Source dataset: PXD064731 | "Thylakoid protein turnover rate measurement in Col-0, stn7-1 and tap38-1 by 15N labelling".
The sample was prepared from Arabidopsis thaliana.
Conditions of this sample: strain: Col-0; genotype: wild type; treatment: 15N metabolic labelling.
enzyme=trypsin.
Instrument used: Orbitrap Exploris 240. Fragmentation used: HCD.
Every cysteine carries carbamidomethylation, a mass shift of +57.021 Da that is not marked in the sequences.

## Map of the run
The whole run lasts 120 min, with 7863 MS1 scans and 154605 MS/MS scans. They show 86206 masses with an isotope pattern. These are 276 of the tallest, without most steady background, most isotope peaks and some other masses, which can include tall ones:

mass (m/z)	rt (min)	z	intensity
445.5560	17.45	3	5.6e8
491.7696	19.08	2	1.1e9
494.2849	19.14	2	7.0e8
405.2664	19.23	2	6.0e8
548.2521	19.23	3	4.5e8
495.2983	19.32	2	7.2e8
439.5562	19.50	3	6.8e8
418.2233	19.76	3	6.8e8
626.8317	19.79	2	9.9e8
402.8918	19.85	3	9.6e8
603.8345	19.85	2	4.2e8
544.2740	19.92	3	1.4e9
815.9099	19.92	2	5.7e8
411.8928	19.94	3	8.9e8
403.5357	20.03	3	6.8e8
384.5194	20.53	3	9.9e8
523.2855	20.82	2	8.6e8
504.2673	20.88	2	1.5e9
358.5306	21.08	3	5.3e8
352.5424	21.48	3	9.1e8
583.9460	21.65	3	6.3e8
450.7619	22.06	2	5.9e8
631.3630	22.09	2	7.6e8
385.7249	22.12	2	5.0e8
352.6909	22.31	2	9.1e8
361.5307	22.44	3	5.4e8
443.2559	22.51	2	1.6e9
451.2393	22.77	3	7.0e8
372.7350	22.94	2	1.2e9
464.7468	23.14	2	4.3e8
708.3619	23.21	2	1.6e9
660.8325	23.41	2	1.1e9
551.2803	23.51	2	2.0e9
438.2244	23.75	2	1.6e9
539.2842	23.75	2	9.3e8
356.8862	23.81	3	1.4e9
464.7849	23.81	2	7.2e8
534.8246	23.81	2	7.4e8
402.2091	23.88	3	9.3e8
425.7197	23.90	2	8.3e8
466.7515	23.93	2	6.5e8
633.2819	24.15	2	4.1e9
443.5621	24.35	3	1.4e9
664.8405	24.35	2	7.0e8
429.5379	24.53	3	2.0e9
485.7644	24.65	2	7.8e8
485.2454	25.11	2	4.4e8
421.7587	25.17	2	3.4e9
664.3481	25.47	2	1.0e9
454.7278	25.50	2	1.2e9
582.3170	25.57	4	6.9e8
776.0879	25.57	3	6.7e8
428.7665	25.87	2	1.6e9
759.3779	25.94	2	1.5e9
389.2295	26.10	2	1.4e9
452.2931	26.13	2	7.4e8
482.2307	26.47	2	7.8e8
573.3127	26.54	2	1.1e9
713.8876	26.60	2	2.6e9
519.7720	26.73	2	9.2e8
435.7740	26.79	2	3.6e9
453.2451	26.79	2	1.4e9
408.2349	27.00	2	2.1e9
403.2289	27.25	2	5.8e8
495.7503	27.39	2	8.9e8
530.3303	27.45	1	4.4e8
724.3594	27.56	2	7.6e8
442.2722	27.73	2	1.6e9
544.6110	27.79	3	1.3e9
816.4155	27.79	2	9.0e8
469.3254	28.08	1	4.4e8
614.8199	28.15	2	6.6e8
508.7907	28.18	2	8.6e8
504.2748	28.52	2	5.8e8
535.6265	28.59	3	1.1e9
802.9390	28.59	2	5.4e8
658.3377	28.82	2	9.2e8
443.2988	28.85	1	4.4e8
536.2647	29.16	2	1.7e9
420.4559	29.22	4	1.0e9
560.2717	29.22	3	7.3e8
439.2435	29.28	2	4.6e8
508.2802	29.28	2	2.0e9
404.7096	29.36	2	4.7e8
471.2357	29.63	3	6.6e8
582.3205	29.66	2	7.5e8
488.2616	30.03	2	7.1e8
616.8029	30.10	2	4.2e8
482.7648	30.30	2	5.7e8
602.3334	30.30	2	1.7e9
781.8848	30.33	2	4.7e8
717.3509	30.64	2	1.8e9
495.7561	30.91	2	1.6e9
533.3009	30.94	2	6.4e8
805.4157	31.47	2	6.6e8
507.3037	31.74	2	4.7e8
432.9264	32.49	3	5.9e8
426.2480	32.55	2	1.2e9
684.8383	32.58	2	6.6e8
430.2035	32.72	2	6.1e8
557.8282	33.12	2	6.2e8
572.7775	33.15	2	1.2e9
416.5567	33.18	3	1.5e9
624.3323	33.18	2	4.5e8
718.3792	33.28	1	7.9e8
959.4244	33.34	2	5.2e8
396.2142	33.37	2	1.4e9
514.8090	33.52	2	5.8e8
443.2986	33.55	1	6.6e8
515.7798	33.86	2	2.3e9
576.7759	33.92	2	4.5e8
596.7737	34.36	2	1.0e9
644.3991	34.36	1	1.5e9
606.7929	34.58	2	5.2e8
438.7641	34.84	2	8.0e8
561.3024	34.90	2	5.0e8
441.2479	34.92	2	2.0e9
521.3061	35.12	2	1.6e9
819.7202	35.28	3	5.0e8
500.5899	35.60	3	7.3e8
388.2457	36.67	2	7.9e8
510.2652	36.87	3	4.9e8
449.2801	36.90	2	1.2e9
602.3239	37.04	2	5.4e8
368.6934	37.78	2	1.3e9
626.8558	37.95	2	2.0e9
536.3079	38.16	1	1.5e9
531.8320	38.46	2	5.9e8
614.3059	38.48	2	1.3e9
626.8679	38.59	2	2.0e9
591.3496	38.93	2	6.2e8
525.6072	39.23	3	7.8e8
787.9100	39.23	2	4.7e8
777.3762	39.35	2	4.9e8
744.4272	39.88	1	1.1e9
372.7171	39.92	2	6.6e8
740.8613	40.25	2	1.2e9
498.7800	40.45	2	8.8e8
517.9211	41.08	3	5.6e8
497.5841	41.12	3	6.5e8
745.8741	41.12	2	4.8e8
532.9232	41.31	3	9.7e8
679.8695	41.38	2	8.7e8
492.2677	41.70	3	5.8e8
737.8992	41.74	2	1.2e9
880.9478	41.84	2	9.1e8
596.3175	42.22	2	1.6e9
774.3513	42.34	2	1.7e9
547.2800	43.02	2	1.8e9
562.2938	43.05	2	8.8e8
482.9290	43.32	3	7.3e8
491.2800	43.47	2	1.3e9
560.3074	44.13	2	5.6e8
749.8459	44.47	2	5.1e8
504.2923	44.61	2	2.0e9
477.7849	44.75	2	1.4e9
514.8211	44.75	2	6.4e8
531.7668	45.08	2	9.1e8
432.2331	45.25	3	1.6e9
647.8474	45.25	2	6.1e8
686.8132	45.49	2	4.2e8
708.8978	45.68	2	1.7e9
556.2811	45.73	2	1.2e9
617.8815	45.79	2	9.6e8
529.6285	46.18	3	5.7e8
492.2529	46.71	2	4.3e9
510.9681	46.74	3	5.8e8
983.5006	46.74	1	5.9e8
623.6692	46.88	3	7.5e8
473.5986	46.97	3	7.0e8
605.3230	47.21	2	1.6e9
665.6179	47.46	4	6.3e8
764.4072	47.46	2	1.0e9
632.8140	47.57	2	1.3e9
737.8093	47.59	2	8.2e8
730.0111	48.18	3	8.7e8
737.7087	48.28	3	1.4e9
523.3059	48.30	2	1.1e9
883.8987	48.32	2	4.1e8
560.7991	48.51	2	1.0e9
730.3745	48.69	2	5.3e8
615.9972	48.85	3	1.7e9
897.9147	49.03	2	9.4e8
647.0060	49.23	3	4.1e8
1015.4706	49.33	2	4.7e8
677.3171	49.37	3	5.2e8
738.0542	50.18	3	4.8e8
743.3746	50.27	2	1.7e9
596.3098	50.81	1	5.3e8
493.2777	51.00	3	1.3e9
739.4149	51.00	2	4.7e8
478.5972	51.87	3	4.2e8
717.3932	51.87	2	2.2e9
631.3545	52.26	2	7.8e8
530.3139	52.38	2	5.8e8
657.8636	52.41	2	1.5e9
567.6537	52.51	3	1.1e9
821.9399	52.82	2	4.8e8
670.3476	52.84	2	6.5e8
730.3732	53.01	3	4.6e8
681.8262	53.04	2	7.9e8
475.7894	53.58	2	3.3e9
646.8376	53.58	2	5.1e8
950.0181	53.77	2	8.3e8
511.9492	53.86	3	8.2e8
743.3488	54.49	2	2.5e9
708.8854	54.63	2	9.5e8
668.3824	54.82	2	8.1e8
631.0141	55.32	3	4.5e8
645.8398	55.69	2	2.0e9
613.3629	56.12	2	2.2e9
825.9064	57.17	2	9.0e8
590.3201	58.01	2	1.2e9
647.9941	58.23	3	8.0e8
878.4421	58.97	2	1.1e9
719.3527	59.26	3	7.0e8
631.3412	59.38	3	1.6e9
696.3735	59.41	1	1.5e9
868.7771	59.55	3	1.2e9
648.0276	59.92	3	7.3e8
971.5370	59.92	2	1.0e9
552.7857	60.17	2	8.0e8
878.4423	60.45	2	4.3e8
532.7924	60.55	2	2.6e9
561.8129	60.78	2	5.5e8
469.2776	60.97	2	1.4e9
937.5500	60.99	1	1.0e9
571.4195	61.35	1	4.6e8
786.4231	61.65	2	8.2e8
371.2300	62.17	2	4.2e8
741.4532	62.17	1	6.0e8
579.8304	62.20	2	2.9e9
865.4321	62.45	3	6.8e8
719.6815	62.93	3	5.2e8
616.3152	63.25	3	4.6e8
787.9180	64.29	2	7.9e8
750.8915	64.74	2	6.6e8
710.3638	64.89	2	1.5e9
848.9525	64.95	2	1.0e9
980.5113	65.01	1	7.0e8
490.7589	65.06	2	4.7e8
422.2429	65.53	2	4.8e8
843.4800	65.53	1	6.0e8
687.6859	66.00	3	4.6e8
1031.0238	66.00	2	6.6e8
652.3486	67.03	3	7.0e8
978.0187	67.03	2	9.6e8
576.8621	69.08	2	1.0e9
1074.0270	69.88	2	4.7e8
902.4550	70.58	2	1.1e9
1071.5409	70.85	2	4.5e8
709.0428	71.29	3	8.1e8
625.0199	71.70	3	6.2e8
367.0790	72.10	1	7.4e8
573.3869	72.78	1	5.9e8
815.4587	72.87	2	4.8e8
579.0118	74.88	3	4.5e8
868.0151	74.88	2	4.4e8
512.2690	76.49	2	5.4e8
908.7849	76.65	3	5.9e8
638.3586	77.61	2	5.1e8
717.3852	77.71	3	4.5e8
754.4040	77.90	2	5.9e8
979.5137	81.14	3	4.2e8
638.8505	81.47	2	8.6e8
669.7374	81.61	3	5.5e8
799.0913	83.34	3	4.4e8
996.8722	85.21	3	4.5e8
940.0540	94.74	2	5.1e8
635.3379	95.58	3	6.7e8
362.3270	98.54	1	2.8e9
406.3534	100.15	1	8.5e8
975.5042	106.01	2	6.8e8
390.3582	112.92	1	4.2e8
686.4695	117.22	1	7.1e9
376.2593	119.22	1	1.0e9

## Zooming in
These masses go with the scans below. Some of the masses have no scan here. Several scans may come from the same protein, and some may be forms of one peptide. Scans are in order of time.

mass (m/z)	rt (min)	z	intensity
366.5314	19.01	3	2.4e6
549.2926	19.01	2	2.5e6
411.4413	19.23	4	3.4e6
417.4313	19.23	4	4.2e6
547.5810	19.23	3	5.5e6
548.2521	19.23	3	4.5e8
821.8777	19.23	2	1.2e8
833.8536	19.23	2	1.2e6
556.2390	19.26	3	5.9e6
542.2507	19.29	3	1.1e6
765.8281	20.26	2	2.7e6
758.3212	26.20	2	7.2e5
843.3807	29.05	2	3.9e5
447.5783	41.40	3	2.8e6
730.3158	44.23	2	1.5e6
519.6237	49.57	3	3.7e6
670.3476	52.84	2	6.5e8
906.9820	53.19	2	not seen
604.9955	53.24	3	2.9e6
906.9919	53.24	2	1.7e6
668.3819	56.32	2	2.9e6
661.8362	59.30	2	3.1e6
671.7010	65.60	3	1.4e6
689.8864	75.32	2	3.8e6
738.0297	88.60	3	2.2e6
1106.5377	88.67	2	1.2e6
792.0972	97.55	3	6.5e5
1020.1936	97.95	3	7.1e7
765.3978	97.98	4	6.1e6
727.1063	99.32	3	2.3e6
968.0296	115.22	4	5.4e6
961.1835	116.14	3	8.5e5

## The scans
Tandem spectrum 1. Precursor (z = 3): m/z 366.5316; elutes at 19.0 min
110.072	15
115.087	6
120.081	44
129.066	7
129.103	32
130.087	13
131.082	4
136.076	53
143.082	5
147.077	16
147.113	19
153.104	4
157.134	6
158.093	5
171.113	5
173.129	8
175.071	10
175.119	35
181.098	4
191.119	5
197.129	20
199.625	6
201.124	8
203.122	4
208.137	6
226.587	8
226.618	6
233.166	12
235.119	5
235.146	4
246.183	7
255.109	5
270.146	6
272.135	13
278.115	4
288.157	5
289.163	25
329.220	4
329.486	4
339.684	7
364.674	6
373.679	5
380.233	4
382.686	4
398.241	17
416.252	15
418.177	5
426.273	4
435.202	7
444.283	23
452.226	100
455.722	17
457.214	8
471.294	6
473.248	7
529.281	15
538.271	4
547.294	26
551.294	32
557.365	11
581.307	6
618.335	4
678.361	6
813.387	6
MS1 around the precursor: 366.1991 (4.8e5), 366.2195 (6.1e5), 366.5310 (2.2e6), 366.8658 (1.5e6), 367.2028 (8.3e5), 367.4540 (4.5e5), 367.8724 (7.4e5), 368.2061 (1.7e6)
Best candidate: KSLSMVYNR, probability 0.99
From: ATP synthase gamma chain 1, chloroplastic (ATPC1, Q01908)
Assignments:
Y immonium	136.076
y(1)-17	158.093
SL-28 internal	173.129
y(1)	175.119
b(4)-18^2	199.625
SL internal	201.124
y(3)^2	226.618
SLS-18 internal	270.146
y(2)-17	272.135
YN internal	278.115
SLS internal	288.157
y(2)	289.163
b(3)	329.220
b(4)-18	398.241
b(4)	416.252
y(3)-17	435.202
y(3)	452.226
b(5)-18	529.281
b(5)	547.294
y(4)	551.294

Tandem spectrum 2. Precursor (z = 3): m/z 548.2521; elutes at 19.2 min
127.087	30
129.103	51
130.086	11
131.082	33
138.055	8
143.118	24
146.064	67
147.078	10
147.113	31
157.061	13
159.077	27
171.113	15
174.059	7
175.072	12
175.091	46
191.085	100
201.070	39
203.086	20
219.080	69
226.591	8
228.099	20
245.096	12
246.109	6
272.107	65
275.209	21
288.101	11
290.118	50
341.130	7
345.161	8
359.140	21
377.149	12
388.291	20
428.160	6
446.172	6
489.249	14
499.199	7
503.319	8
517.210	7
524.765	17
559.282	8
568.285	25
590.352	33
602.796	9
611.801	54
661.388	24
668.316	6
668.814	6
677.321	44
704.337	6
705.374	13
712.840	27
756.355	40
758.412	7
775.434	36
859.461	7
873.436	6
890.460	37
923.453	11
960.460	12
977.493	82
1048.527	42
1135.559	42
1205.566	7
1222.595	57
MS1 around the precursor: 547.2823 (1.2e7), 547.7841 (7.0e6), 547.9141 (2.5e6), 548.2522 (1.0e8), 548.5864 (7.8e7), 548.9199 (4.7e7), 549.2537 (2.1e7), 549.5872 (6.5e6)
Best candidate: MSAMSSASDNASDLKK, probability 0.99
From: ATP synthase gamma chain 1, chloroplastic (ATPC1, Q01908)
Assignments:
y(1)-18	129.103
y(1)-17	130.086
SA-28 internal	131.082
SS-28 internal	147.078
y(1)	147.113
SS-18 internal	157.061
SA internal	159.077
SS internal	175.072
AM-28 internal	175.091
a(2)	191.085
b(2)-18	201.070
AM internal	203.086
b(2)	219.080
SSA-18 internal	228.099
SSA internal	246.109
b(3)-18	272.107
y(2)	275.209
b(3)	290.118
SAMS internal	377.149
y(3)	388.291
y(9)^2	489.249
y(4)	503.319
y(10)^2	524.765
y(11)-18^2	559.282
y(11)^2	568.285
y(5)	590.352
y(12)-18^2	602.796
y(12)^2	611.801
y(6)	661.388
y(13)-18^2	668.316
y(13)-17^2	668.814
y(13)^2	677.321
y(14)^2	712.840
y(15)^2	756.355
y(7)-17	758.412
y(7)	775.434
y(8)-17	873.436
y(8)	890.460
y(9)-17	960.460
y(9)	977.493
y(10)	1048.527
y(11)	1135.559
y(12)-17	1205.566
y(12)	1222.595

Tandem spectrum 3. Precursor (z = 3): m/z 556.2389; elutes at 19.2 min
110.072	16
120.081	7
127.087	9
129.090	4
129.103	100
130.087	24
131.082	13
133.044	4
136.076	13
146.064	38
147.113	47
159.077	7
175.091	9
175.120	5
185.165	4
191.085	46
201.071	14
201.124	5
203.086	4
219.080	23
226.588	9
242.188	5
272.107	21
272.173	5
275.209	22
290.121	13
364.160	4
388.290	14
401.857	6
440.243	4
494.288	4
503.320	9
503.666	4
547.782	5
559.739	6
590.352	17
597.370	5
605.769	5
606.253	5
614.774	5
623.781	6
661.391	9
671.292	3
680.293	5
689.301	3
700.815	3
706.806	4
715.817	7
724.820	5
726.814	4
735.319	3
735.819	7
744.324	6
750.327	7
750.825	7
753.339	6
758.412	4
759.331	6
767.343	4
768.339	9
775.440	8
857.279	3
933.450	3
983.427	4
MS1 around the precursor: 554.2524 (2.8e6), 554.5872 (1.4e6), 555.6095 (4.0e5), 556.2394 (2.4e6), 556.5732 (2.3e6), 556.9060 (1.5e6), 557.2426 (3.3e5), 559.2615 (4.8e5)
Compared with scan 2, the neutral mass is about 23.96 Da heavier. Recurring here: that scan's b(3), y(1), y(2), y(3), y(4), y(5), y(6) and y(7). Shifted by that mass, divided by the ion's charge: scan 2's y(12)^2 to 623.781, y(13)^2 to 689.301, y(14)^2 to 724.820, y(15)^2 to 768.339.
Best candidate: MSAMSSASDNASDLKK plus an aluminium ion in place of three protons (+23.958 Da), site not determined, probability 0.90
From: ATP synthase gamma chain 1, chloroplastic (ATPC1, Q01908)
Assignments:
y(1)-18	129.103
y(1)-17	130.087
SA-28 internal	131.082
y(1)	147.113
SA internal	159.077
AM-28 internal	175.091
a(2)	191.085
b(2)-18	201.071
AM internal	203.086
b(2)	219.080
LK internal	242.188
b(3)-18	272.107
y(2)	275.209
b(3)	290.121
y(3)	388.290
y(4)	503.320
y(5)	590.352
y(12)-18^2	614.774
y(12)^2	623.781
y(6)	661.391
y(13)-18^2	680.293
y(13)^2	689.301
y(14)-18^2	715.817
y(14)^2	724.820
y(7)-17	758.412
y(15)-18^2	759.331
y(15)^2	768.339
y(7)	775.440

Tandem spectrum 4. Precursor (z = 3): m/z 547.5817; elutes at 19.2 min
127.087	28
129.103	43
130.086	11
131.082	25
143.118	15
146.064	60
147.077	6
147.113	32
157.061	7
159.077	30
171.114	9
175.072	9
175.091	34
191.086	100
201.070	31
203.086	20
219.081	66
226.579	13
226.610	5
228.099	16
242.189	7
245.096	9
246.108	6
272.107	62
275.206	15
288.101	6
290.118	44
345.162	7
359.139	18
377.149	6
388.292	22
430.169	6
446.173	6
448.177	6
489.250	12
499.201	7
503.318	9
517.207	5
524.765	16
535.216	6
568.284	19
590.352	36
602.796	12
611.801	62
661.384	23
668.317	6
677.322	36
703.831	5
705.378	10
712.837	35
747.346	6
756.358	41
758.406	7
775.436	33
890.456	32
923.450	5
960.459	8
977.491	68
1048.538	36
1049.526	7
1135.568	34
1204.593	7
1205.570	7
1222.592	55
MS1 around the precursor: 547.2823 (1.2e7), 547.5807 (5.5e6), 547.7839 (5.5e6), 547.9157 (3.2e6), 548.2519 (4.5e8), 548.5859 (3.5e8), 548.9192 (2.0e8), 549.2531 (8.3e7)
Best candidate: unidentified

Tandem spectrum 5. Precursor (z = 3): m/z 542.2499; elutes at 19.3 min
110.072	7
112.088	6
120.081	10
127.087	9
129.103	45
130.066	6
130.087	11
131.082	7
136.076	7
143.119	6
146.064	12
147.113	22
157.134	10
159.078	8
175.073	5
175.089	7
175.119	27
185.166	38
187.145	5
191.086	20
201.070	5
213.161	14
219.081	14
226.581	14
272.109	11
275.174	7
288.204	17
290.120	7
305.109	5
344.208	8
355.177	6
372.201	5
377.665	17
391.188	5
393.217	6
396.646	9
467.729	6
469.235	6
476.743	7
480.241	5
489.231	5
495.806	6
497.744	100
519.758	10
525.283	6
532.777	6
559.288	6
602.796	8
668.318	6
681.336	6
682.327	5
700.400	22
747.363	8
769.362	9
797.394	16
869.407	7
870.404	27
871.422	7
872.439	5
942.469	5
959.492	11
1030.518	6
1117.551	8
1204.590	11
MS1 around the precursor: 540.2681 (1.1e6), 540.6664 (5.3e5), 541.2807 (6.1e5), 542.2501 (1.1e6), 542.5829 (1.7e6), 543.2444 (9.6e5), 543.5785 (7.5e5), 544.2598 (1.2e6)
Best candidate: MSAMSSASDNASD(-h2o)LKK, probability 0.35 / MSAMSSASD(-h2o)NASDLKK, probability 0.35 / MSAMSSASDNAS(-h2o)DLKK, probability 0.10 / something else, probability 0.20
Too few site-determining ions to place the modification firmly.
From: ATP synthase gamma chain 1, chloroplastic (ATPC1, Q01908)
Assignments under the best match:
y(1)-18	129.103
y(1)-17	130.087
y(1)	147.113
a(2)	191.086
b(2)-18	201.070
b(2)	219.081
b(3)-18	272.109
b(3)	290.120
y(9)^2	480.241
y(11)^2	559.288
y(12)^2	602.796
y(13)^2	668.318
y(15)^2	747.363
y(8)	872.439
y(9)-17	942.469
y(9)	959.492
y(10)	1030.518
y(11)	1117.551
y(12)	1204.590

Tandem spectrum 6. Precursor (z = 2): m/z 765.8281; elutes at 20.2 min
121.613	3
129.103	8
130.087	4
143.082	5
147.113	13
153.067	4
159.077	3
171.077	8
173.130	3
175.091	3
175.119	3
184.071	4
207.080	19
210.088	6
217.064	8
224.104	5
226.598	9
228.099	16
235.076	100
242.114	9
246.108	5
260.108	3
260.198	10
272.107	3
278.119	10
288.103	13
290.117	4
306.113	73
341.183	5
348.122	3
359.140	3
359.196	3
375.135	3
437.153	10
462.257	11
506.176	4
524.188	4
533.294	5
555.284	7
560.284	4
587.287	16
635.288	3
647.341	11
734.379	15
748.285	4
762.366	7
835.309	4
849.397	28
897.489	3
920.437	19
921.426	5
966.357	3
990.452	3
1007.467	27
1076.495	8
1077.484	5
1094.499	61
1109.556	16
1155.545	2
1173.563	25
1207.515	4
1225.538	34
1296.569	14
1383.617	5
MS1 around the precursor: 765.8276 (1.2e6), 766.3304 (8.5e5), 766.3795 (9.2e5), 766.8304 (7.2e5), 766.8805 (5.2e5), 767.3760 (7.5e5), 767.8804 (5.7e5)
Best candidate: M(ox)SAMSSASDNASDLK, probability 0.99
From: ATP synthase gamma chain 1, chloroplastic (ATPC1, Q01908)
Assignments:
y(1)-18	129.103
y(1)-17	130.087
y(1)	147.113
SA internal	159.077
b(2)-64	171.077
a(2)	207.080
b(2)-18	217.064
SSA-18 internal	228.099
b(2)	235.076
b(3)-64	242.114
SSA internal	246.108
y(2)	260.198
SAM-18 internal	272.107
a(3)	278.119
b(3)-18	288.103
SAM internal	290.117
b(3)	306.113
b(4)	437.153
y(4)	462.257
b(5)-18	506.176
b(5)	524.188
y(5)	533.294
y(6)	647.341
y(7)	762.366
y(8)	849.397
y(9)	920.437
y(10)	1007.467
y(11)-18	1076.495
y(11)	1094.499
y(12)	1225.538
y(13)	1296.569
y(14)	1383.617

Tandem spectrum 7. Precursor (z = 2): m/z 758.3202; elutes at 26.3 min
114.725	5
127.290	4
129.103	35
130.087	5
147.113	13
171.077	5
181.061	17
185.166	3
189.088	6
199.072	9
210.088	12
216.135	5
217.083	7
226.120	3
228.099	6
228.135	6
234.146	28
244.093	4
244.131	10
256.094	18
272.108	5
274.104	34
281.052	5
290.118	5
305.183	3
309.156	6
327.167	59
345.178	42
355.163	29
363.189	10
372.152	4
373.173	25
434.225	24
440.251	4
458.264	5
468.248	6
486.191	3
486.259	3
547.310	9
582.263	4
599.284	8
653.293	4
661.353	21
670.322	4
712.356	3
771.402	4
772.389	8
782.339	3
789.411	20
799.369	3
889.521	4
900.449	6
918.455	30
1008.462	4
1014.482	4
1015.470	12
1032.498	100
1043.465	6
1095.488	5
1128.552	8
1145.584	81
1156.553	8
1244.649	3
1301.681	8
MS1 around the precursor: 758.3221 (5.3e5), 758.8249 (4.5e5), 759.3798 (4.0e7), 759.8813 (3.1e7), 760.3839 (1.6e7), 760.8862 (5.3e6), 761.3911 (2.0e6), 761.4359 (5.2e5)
Best candidate: unassigned

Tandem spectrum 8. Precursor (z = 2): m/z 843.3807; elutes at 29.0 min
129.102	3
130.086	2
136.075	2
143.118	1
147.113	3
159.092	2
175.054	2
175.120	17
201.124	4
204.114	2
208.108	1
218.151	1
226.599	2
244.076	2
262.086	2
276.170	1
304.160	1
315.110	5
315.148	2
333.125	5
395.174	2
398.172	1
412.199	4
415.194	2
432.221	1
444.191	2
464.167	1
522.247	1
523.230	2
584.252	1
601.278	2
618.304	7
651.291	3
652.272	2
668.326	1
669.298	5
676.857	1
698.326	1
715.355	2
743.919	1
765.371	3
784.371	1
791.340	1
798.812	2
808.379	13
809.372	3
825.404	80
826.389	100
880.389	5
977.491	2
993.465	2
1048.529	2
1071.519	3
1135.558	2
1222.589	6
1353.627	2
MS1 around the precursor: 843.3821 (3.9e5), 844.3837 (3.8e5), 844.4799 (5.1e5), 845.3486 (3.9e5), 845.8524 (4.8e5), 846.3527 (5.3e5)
Best candidate: (carb)-MSAMSSASDNASDLKK, probability 0.40 / something else, probability 0.60
From: ATP synthase gamma chain 1, chloroplastic (ATPC1, Q01908), if the peptide is right
Assignments:
y(1)-18	129.102
y(1)-17	130.086
y(1)	147.113
b(1)	175.054
b(2)-18	244.076
b(2)	262.086
b(3)-18	315.110
b(3)	333.125
b(4)	464.167
y(9)	977.491
y(10)	1048.529
y(11)	1135.558
y(12)	1222.589
y(13)	1353.627

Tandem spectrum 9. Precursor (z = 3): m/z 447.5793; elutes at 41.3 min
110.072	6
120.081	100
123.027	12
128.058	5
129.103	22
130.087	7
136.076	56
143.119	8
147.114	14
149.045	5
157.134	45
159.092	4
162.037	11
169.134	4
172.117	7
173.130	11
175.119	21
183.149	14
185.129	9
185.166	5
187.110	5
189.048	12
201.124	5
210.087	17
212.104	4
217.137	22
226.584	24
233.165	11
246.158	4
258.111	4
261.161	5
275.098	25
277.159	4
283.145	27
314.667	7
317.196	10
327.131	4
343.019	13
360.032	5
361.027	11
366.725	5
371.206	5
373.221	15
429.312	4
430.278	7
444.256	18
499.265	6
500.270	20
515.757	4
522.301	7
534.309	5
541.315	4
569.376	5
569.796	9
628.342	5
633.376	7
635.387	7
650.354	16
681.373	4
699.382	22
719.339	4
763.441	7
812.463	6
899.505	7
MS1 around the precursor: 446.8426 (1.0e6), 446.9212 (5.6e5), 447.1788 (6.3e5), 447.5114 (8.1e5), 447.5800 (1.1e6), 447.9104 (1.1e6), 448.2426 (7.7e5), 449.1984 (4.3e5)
Best candidate: ALQESLASE(-h2o)LAAR, probability 0.55 / ALQESLAS(-h2o)ELAAR, probability 0.35
Too few site-determining ions to place the modification firmly.
From: ATP synthase gamma chain 1, chloroplastic (ATPC1, Q01908)
Assignments under the best match:
a(2)	157.134
y(1)	175.119
b(2)	185.129
y(2)	246.158
y(3)	317.196
y(4)	430.278
y(5)	541.315
y(11)-18^2	569.796
y(6)	628.342
y(7)-18	681.373
y(7)	699.382
y(8)	812.463
y(9)	899.505

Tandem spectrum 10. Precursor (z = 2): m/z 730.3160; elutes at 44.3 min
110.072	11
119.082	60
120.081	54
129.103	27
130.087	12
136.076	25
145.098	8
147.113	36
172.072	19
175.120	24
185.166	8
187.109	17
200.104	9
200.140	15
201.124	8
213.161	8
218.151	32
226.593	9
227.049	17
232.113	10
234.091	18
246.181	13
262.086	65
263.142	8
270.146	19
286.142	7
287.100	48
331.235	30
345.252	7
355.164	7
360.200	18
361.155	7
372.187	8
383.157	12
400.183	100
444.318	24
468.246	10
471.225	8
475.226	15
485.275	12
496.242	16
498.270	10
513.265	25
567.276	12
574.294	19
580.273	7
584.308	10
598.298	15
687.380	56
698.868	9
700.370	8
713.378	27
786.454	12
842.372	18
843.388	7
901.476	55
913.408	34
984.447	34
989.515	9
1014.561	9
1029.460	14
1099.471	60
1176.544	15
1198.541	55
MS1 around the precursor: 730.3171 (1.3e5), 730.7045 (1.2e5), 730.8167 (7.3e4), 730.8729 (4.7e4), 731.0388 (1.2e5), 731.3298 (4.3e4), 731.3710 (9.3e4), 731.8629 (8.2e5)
Best candidate: TCVDAAEDEFFR, probability 0.99
From: ATP synthase gamma chain 1, chloroplastic (ATPC1, Q01908)
Assignments:
F immonium	120.081
y(1)	175.120
a(2)	234.091
b(2)	262.086
VDA internal	286.142
b(3)	361.155
y(4)	598.298
y(6)	842.372
y(7)	913.408
y(8)	984.447
y(9)	1099.471
y(10)	1198.541

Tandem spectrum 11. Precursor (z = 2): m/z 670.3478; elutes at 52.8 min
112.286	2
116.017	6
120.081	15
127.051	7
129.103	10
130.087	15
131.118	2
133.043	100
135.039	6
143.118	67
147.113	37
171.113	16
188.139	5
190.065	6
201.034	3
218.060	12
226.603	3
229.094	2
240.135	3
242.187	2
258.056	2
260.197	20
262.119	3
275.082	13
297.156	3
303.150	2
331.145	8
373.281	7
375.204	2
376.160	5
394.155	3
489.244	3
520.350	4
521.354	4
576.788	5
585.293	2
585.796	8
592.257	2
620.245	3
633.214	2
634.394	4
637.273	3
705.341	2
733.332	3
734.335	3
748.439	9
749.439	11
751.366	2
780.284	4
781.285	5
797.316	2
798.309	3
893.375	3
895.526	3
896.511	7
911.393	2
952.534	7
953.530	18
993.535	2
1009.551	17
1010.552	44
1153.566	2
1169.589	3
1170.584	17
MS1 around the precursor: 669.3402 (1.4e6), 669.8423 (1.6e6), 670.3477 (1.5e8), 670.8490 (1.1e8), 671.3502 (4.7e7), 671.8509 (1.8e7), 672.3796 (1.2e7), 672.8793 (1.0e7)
Best candidate: GLCGGFNNFIIK, probability 0.99
From: ATP synthase gamma chain 1, chloroplastic (ATPC1, Q01908)
Assignments:
F immonium	120.081
y(1)-18	129.103
y(1)-17	130.087
C(cam) immonium	133.043
a(2)	143.118
y(1)	147.113
b(2)	171.113
CG-28 internal	190.065
CG internal	218.060
NN internal	229.094
y(2)-18	242.187
y(2)	260.197
FN internal	262.119
CGG internal	275.082
a(3)	303.150
b(3)	331.145
y(3)	373.281
NFI internal	375.204
FNN internal	376.160
NNFI internal	489.244
y(4)	520.350
y(10)^2	585.293
b(6)	592.257
y(5)	634.394
y(6)	748.439
y(8)	952.534
y(9)	1009.551
y(10)	1169.589

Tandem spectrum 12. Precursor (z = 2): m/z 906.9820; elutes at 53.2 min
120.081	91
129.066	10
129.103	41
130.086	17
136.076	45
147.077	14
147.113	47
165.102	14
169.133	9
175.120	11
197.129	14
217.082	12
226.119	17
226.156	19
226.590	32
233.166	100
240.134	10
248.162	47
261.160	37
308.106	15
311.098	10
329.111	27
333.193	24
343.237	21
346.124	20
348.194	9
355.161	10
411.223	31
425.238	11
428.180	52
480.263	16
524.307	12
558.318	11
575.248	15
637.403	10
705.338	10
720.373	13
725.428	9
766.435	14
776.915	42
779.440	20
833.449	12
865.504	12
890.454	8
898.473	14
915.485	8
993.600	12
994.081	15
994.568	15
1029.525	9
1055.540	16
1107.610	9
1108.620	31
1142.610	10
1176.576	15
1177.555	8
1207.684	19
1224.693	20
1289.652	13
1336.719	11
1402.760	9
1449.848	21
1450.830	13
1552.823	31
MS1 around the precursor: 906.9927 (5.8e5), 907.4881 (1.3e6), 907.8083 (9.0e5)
Best candidate: FISEEVDKVELLYTK, probability 0.99
From: ATP synthase gamma chain 1, chloroplastic (ATPC1, Q01908)
Assignments:
F immonium	120.081
y(1)-18	129.103
y(1)-17	130.086
Y immonium	136.076
y(1)	147.113
SE internal	217.082
a(2)	233.166
y(2)	248.162
b(2)	261.160
SEE internal	346.124
b(3)	348.194
y(3)	411.223
y(4)	524.307
y(5)	637.403
b(6)	705.338
y(6)	766.435
y(13)^2	776.915
y(14)^2	833.449
y(7)	865.504
p-17^2	898.473
y(8)	993.600
b(9)-18	1029.525
y(9)	1108.620
b(10)	1176.576
y(10)	1207.684
b(11)	1289.652
y(11)	1336.719
b(12)	1402.760
y(13)	1552.823

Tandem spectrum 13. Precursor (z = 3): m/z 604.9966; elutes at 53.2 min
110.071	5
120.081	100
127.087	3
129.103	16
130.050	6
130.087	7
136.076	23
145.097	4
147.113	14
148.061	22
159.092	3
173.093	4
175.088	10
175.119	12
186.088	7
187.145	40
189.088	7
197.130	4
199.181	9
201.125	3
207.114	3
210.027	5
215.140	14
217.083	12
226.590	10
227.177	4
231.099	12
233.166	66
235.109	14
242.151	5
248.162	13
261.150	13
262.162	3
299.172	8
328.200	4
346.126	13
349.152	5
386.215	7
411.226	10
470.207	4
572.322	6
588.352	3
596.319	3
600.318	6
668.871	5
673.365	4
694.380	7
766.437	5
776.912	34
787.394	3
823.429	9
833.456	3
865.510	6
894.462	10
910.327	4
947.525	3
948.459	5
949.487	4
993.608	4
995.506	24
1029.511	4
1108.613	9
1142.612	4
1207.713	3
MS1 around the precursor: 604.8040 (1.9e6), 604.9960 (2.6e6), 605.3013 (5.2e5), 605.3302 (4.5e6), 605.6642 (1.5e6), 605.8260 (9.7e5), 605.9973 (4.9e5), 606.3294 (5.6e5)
The same neutral mass as scan 12, at another charge and at about the same time. Shared peaks include scan 12's y(2), y(3), y(6), y(7), y(8), y(9), y(13)^2 and y(14)^2.
Best candidate: FISEEVDKVELLYTK, probability 0.99
From: ATP synthase gamma chain 1, chloroplastic (ATPC1, Q01908)
Assignments:
F immonium	120.081
y(1)-18	129.103
y(1)-17	130.087
Y immonium	136.076
y(1)	147.113
SE-28 internal	189.088
LL-28 internal	199.181
IS internal	201.125
SE internal	217.083
LL internal	227.177
a(2)	233.166
y(2)	248.162
SEE internal	346.126
y(3)	411.226
y(11)^2	668.871
y(6)	766.437
y(13)^2	776.912
y(14)^2	833.456
y(7)	865.510
b(8)	948.459
y(8)	993.608
y(9)	1108.613
y(10)	1207.713

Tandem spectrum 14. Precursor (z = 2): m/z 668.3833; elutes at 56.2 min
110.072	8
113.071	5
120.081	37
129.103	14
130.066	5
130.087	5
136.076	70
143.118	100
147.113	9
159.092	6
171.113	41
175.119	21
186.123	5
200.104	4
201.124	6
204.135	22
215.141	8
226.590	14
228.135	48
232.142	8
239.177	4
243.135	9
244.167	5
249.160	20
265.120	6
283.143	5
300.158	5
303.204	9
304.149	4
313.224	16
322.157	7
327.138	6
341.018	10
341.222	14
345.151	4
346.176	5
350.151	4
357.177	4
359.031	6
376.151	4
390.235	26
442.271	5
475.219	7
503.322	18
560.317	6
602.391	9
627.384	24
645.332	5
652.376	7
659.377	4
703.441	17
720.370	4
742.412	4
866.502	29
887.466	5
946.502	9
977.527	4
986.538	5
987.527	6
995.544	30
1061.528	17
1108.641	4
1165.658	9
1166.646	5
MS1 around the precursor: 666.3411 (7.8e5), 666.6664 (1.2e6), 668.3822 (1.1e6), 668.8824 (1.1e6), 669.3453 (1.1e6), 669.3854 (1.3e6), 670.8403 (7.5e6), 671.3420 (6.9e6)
Best candidate: GLGLEYTVISVGK, probability 0.99
From: ATP synthase gamma chain 1, chloroplastic (ATPC1, Q01908)
Assignments:
y(1)-18	129.103
y(1)-17	130.087
Y immonium	136.076
a(2)	143.118
y(1)	147.113
b(2)	171.113
y(2)-18	186.123
TV internal	201.124
y(2)	204.135
LE-28 internal	215.141
b(3)	228.135
LE internal	243.135
YT internal	265.120
GLE internal	300.158
y(3)	303.204
a(4)	313.224
b(4)	341.222
y(4)	390.235
y(5)	503.322
y(6)	602.391
p-18^2	659.377
y(7)	703.441
y(8)	866.502
y(9)-18	977.527
y(9)	995.544
y(10)	1108.641
y(11)	1165.658
Likely also present: LYDGFDPILER, 2+, precursor 669.34. Ions: y(1) 175.119, y(5) 627.384, y(6) 742.412, y(8) 946.502, y(9) 1061.528

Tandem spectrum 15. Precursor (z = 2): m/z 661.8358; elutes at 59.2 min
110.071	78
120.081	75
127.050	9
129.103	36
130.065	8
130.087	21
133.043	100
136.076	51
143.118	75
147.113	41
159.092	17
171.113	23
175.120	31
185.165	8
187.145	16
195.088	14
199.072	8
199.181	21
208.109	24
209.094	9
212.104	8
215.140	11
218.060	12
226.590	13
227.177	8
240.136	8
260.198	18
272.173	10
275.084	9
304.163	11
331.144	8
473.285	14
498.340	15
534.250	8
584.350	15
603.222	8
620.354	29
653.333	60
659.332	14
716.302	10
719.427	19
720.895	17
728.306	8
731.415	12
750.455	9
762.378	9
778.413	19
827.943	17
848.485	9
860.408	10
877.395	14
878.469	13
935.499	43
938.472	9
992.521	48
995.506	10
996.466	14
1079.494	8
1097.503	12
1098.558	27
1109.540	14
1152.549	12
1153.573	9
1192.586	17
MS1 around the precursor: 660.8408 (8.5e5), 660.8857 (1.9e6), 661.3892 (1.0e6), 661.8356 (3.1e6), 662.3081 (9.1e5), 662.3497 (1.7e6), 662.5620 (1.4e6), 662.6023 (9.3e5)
Best candidate: GLCGGFN(-nh3)NFIIK, probability 0.35 / GLCGGFNN(-nh3)FIIK, probability 0.35 / something else, probability 0.30
Too few site-determining ions to place the modification firmly.
From: ATP synthase gamma chain 1, chloroplastic (ATPC1, Q01908), if the peptide is right
Assignments under the best match:
F immonium	120.081
y(1)-18	129.103
y(1)-17	130.087
C(cam) immonium	133.043
a(2)	143.118
y(1)	147.113
b(2)	171.113
y(2)	260.198
CGG internal	275.084
b(3)	331.144
y(6)	731.415
y(7)	878.469
y(8)	935.499
y(9)	992.521
y(10)	1152.549

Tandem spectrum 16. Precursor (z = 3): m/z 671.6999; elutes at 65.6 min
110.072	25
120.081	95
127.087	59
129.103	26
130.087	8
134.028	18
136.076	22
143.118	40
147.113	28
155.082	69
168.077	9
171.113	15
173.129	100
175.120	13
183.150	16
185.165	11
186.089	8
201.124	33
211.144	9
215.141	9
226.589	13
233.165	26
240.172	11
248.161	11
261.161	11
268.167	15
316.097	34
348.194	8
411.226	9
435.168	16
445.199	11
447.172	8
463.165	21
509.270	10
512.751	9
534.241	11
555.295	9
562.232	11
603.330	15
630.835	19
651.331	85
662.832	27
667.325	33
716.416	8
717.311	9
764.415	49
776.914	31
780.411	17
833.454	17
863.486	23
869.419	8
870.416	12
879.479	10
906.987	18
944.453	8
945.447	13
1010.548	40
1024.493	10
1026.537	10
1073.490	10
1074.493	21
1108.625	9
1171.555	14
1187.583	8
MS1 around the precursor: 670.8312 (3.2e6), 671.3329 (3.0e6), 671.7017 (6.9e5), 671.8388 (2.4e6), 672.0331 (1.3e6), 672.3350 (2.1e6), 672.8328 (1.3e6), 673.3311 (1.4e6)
Relative to scan 13, the neutral mass is about 200.11 Da heavier. Recurring here: scan 13's y(1), y(2), y(3), y(9), y(13)^2 and y(14)^2.
Best candidate: SLFISEEVDKVELLYTK, probability 0.90
From: ATP synthase gamma chain 1, chloroplastic (ATPC1, Q01908)
Assignments:
F immonium	120.081
y(1)-18	129.103
y(1)-17	130.087
Y immonium	136.076
y(1)	147.113
a(2)	173.129
b(2)	201.124
y(2)	248.161
b(3)	348.194
y(3)	411.226
y(13)^2	776.914
y(14)^2	833.454
y(15)^2	906.987
y(9)	1108.625

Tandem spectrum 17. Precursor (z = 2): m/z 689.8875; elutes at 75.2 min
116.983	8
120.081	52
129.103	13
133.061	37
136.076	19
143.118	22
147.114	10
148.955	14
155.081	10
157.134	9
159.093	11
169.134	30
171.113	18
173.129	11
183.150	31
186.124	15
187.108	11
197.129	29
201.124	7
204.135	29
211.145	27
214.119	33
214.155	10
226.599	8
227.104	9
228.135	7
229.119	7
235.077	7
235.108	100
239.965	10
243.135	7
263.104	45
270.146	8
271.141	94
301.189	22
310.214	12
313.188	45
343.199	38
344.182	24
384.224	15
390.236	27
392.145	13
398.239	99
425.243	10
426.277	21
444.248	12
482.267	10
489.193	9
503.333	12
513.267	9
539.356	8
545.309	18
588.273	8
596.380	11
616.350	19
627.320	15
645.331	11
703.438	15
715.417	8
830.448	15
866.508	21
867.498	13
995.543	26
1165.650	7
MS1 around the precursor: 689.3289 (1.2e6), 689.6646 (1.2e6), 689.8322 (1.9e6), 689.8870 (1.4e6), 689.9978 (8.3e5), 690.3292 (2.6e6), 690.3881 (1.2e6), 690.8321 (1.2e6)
Against scan 14, the neutral mass is about 43.01 Da heavier. The peaks in common include that scan's y(1), y(2), y(4), y(7), y(8), y(9) and y(11). Shifted by that mass: scan 14's b(2) to 214.119, b(3) to 271.141, b(4) to 384.224.
Best candidate: (carb)-GLGLEYTVISVGK, probability 0.85 / something else, probability 0.15
From: ATP synthase gamma chain 1, chloroplastic (ATPC1, Q01908)
Assignments:
y(1)-18	129.103
Y immonium	136.076
y(1)	147.114
a(2)	186.124
y(2)-17	187.108
y(2)	204.135
b(2)	214.119
b(3)	271.141
b(4)	384.224
y(4)	390.236
y(8)-17^2	425.243
b(5)	513.267
y(7)	703.438
y(8)	866.508
y(9)	995.543
y(11)	1165.650

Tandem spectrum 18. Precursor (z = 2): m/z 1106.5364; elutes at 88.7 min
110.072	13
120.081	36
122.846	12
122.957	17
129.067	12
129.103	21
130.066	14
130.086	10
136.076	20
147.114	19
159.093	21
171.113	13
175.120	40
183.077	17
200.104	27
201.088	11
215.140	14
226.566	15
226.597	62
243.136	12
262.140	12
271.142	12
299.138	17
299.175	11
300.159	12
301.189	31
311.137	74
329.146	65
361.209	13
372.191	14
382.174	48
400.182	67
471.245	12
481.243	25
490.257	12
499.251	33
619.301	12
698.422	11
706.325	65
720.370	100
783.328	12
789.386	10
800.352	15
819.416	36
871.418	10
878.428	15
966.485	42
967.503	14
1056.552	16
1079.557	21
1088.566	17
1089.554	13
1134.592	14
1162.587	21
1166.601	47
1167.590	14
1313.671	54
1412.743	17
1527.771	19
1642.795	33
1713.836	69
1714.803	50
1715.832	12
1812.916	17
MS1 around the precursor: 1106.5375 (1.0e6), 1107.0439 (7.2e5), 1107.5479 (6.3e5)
Best candidate: EAQAVADDVFSLFISEEVDK, probability 0.99
From: ATP synthase gamma chain 1, chloroplastic (ATPC1, Q01908)
Assignments:
F immonium	120.081
y(1)-18	129.103
y(1)-17	130.086
y(1)	147.114
AV internal	171.113
b(2)-18	183.077
AQ internal	200.104
b(2)	201.088
y(2)	262.140
AQA internal	271.142
QAV internal	299.175
b(3)-18	311.137
b(3)	329.146
y(3)	361.209
a(4)	372.191
b(4)-18	382.174
b(4)	400.182
b(5)-18	481.243
y(4)	490.257
b(5)	499.251
y(5)	619.301
y(6)	706.325
b(8)-17	783.328
b(8)	800.352
y(7)	819.416
y(8)	966.485
y(9)	1079.557
y(10)	1166.601
y(11)	1313.671
y(12)	1412.743
y(13)	1527.771
y(14)	1642.795
y(15)	1713.836
y(16)	1812.916

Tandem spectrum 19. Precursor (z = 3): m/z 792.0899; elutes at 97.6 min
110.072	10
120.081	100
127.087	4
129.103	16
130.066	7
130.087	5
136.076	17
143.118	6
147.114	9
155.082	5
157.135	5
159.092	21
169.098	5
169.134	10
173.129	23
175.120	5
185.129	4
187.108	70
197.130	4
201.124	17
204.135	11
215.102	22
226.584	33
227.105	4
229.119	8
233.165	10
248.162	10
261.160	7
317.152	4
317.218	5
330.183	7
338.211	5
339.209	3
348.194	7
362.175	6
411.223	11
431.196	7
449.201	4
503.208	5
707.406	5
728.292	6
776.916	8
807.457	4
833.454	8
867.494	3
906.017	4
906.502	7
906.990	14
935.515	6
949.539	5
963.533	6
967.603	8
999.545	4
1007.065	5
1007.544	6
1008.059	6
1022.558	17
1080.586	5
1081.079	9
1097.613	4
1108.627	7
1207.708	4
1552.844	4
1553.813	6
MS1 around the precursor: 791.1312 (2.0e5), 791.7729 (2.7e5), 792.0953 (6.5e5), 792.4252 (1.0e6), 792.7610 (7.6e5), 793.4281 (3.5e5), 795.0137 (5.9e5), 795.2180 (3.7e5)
Relative to scan 16, this peptide measures about 361.17 Da heavier. The peaks in common include that scan's y(1), y(2), y(3), y(9), y(13)^2, y(14)^2 and y(15)^2.
Best candidate: DVFSLFISEEVDKVELLYTK, probability 0.99
From: ATP synthase gamma chain 1, chloroplastic (ATPC1, Q01908)
Assignments:
F immonium	120.081
y(1)-18	129.103
y(1)-17	130.087
Y immonium	136.076
y(1)	147.114
SL-28 internal	173.129
a(2)	187.108
SL internal	201.124
b(2)	215.102
EV internal	229.119
LF-28 internal	233.165
y(2)	248.162
LF internal	261.160
FSL-18 internal	330.183
FSL internal	348.194
b(3)	362.175
y(3)	411.223
b(4)-18	431.196
b(4)	449.201
y(13)^2	776.916
y(14)^2	833.454
y(15)^2	906.990
y(16)^2	963.533
y(17)^2	1007.065
y(18)^2	1080.586
y(18)^2+i	1081.079
y(9)	1108.627
y(10)	1207.708
y(13)	1552.844

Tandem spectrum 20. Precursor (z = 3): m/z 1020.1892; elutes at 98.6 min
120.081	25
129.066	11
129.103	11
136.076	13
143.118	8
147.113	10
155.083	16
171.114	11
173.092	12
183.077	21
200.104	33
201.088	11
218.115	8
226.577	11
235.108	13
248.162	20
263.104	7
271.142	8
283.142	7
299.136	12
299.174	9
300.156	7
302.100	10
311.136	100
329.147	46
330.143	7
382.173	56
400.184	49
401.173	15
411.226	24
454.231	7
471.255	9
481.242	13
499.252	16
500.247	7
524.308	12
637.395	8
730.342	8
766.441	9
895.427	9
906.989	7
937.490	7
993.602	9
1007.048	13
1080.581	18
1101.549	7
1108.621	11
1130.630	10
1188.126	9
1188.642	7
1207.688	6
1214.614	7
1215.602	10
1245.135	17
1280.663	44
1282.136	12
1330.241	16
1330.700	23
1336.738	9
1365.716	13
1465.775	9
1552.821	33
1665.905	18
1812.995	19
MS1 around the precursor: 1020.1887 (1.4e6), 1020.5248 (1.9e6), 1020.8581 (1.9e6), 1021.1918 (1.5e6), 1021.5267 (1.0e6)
Compared with scan 19, this peptide measures about 684.30 Da heavier. Shared peaks include scan 19's y(2), y(3), y(9), y(10), y(13), y(15)^2, y(17)^2 and y(18)^2.
Best candidate: EAQAVADDVFSLFISEEVDKVELLYTK, probability 0.99
From: ATP synthase gamma chain 1, chloroplastic (ATPC1, Q01908)
Assignments:
F immonium	120.081
y(1)-18	129.103
Y immonium	136.076
AV-28 internal	143.118
y(1)	147.113
AV internal	171.114
a(2)	173.092
b(2)-18	183.077
AQ internal	200.104
b(2)	201.088
FS internal	235.108
y(2)	248.162
AQA internal	271.142
QAV internal	299.174
ADD internal	302.100
b(3)-18	311.136
b(3)	329.147
b(4)-18	382.173
b(4)	400.184
y(3)	411.226
a(5)	471.255
b(5)-18	481.242
b(5)	499.252
y(4)	524.308
y(5)	637.395
y(6)	766.441
y(15)^2	906.989
y(8)	993.602
y(17)^2	1007.048
y(18)^2	1080.581
y(9)	1108.621
y(10)	1207.688
y(21)^2	1245.135
y(22)^2	1280.663
y(11)	1336.738
y(24)^2	1365.716
y(12)	1465.775
y(13)	1552.821
y(14)	1665.905
y(15)	1812.995

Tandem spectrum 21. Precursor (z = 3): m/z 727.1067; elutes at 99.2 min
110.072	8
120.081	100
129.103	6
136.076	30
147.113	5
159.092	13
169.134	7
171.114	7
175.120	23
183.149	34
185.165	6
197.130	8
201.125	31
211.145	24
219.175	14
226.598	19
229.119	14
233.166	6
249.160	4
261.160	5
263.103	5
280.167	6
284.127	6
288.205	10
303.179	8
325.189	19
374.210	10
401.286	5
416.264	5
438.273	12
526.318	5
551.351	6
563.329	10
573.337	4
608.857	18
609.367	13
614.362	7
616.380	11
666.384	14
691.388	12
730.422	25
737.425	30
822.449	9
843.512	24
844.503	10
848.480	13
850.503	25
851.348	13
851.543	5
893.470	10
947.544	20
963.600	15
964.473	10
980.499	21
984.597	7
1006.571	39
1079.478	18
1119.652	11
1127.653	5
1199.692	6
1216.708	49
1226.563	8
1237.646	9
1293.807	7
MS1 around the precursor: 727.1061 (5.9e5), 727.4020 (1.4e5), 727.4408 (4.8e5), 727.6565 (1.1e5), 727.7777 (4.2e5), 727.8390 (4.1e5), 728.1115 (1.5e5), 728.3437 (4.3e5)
Best candidate: PVQILDALLPLYLNSQILR, probability 0.99
From: ATP synthase gamma chain 1, chloroplastic (ATPC1, Q01908)
Assignments:
Y immonium	136.076
a(2)	169.134
y(1)	175.120
LP-28 internal	183.149
b(2)	197.130
LD-28 internal	201.125
LP internal	211.145
LD internal	229.119
y(2)	288.205
b(3)	325.189
PLY internal	374.210
y(3)	401.286
b(4)	438.273
b(5)	551.351
y(10)^2	608.857
y(5)	616.380
b(6)	666.384
y(6)	730.422
b(7)	737.425
y(7)	843.512
b(8)	850.503
b(9)	963.600
y(8)	1006.571
y(9)	1119.652
y(10)-17	1199.692
y(10)	1216.708

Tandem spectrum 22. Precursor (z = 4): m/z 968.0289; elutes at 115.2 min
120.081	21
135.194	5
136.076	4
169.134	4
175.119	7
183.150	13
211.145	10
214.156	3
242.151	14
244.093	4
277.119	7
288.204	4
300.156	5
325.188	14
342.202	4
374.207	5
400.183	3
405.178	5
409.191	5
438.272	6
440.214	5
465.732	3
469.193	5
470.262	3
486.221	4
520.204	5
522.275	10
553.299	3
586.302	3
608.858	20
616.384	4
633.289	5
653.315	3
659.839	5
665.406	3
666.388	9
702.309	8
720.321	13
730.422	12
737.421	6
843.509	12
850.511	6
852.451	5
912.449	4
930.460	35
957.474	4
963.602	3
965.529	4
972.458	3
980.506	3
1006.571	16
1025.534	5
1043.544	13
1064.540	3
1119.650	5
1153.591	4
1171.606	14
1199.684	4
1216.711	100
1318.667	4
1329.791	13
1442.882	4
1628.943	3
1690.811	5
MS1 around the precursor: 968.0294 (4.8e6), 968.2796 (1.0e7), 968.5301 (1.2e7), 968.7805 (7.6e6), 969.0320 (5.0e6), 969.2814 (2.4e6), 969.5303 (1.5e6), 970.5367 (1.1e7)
Relative to scan 21, the neutral mass is about 1689.79 Da heavier. Shared peaks include that scan's y(2), y(5), y(6), y(7), y(8), y(9), y(10) and y(10)^2.
Best candidate: TPTADFSPILQFEQDPVQILDALLPLYLNSQILR, probability 0.98
From: ATP synthase gamma chain 1, chloroplastic (ATPC1, Q01908)
Assignments:
F immonium	120.081
Y immonium	136.076
y(1)	175.119
PI-28 internal	183.150
PI internal	211.145
LQ-28 internal	214.156
LQ internal	242.151
QD internal	244.093
FE internal	277.119
y(2)	288.204
b(3)	300.156
PVQ internal	325.188
ILD internal	342.202
PLY internal	374.207
QFE internal	405.178
PVQI internal	438.272
QDPV internal	440.214
QILD internal	470.262
b(5)	486.221
FEQD internal	520.204
y(10)^2	608.858
y(5)	616.384
b(6)	633.289
y(11)^2	665.406
PVQILD internal	666.388
b(7)-18	702.309
b(7)	720.321
y(6)	730.422
y(7)	843.509
b(9)-18	912.449
b(9)	930.460
y(8)	1006.571
b(10)-18	1025.534
b(10)	1043.544
y(9)	1119.650
b(11)-18	1153.591
b(11)	1171.606
y(10)-17	1199.684
y(10)	1216.711
b(12)	1318.667
y(11)	1329.791
y(12)	1442.882
y(14)	1628.943
b(15)	1690.811

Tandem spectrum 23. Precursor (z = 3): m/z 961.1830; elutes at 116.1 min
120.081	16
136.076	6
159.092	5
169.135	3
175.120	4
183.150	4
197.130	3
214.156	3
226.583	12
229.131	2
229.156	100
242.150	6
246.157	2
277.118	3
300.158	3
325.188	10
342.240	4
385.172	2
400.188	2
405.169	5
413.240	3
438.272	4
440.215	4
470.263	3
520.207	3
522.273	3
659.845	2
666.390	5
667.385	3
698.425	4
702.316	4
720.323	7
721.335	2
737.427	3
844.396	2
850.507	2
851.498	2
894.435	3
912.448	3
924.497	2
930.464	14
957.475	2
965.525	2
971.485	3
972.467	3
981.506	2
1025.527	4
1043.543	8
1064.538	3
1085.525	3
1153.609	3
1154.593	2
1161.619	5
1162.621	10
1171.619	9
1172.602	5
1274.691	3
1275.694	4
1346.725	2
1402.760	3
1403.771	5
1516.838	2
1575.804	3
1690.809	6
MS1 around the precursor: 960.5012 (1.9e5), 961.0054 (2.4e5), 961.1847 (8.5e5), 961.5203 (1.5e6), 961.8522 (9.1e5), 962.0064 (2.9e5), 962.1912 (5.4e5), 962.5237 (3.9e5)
Against scan 22, this peptide measures about 987.56 Da lighter. Shared peaks include scan 22's b(3), b(7), b(9), b(10), b(11) and b(15). Moved by the same mass: that scan's y(10) to 229.156 (y(2) here), y(11) to 342.240 (y(3) here).
Best candidate: TPTADFSPILQFEQDPVQILDALLPL, probability 0.90
From: ATP synthase gamma chain 1, chloroplastic (ATPC1, Q01908)
Assignments:
F immonium	120.081
PV-28 internal	169.135
PV internal	197.130
LQ-28 internal	214.156
y(2)	229.156
LQ internal	242.150
FE internal	277.118
b(3)	300.158
PVQ internal	325.188
y(3)	342.240
PTAD internal	385.172
ILDA internal	413.240
PVQI internal	438.272
QDPV internal	440.215
QILD internal	470.263
FEQD internal	520.207
PVQILD internal	666.390
b(7)-18	702.316
b(7)	720.323
b(9)-18	912.448
b(9)	930.464
b(10)-18	1025.527
b(10)	1043.543
b(11)-18	1153.609
b(11)-17	1154.593
b(11)	1171.619
b(15)	1690.809

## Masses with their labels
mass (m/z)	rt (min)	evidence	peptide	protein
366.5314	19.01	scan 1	KSLSMVYNR	ATPC1
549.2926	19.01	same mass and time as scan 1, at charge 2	KSLSMVYNR	ATPC1
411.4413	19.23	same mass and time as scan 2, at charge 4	MSAMSSASDNASDLKK	ATPC1
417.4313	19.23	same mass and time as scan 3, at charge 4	MSAMSSASDNASDLKK plus an aluminium ion in place of three protons (+23.958 Da), site not determined	ATPC1
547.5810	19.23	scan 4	unknown	-
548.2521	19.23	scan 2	MSAMSSASDNASDLKK	ATPC1
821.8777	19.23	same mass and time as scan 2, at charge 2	MSAMSSASDNASDLKK	ATPC1
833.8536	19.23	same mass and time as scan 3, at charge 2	MSAMSSASDNASDLKK plus an aluminium ion in place of three protons (+23.958 Da), site not determined	ATPC1
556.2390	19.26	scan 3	MSAMSSASDNASDLKK with an aluminium ion in place of three protons (+23.958 Da) (unlocalised)	ATPC1
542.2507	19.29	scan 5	MSAMSSASDNASD(-h2o)LKK (site uncertain)	ATPC1
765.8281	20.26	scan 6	M(ox)SAMSSASDNASDLK	ATPC1
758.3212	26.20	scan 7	unknown	-
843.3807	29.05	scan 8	(carb)-MSAMSSASDNASDLKK (only a guess)	ATPC1, if the peptide is right
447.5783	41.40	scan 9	ALQESLASE(-h2o)LAAR (site uncertain)	ATPC1
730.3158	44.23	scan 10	TCVDAAEDEFFR	ATPC1
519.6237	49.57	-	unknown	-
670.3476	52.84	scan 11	GLCGGFNNFIIK	ATPC1
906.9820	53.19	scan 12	FISEEVDKVELLYTK	ATPC1
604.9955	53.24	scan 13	FISEEVDKVELLYTK	ATPC1
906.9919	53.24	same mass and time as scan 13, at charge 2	FISEEVDKVELLYTK	ATPC1
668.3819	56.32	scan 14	GLGLEYTVISVGK	ATPC1
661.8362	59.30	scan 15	GLCGGFN(-nh3)NFIIK (only a guess)	ATPC1, if the peptide is right
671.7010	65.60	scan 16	SLFISEEVDKVELLYTK	ATPC1
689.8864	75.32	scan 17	(carb)-GLGLEYTVISVGK	ATPC1
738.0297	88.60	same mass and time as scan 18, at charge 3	EAQAVADDVFSLFISEEVDK	ATPC1
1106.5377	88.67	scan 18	EAQAVADDVFSLFISEEVDK	ATPC1
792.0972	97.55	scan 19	DVFSLFISEEVDKVELLYTK	ATPC1
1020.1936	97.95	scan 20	EAQAVADDVFSLFISEEVDKVELLYTK	ATPC1
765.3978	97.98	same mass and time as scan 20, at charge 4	EAQAVADDVFSLFISEEVDKVELLYTK	ATPC1
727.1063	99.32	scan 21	PVQILDALLPLYLNSQILR	ATPC1
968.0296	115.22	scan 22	TPTADFSPILQFEQDPVQILDALLPLYLNSQILR	ATPC1
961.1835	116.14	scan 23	TPTADFSPILQFEQDPVQILDALLPL	ATPC1

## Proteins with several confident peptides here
- Scans 1, 2, 3, 5, 6, 9, 10, 11, 12, 13, 14, 16, 17, 18, 19, 20, 21, 22 and 23: 15 peptides of ATP synthase gamma chain 1, chloroplastic (ATPC1, Q01908). These scans cover residues 137-148, 159-171, 199-225, 254-265 and 282-352 of its 373 residues. Scans 8 and 15 may belong here too.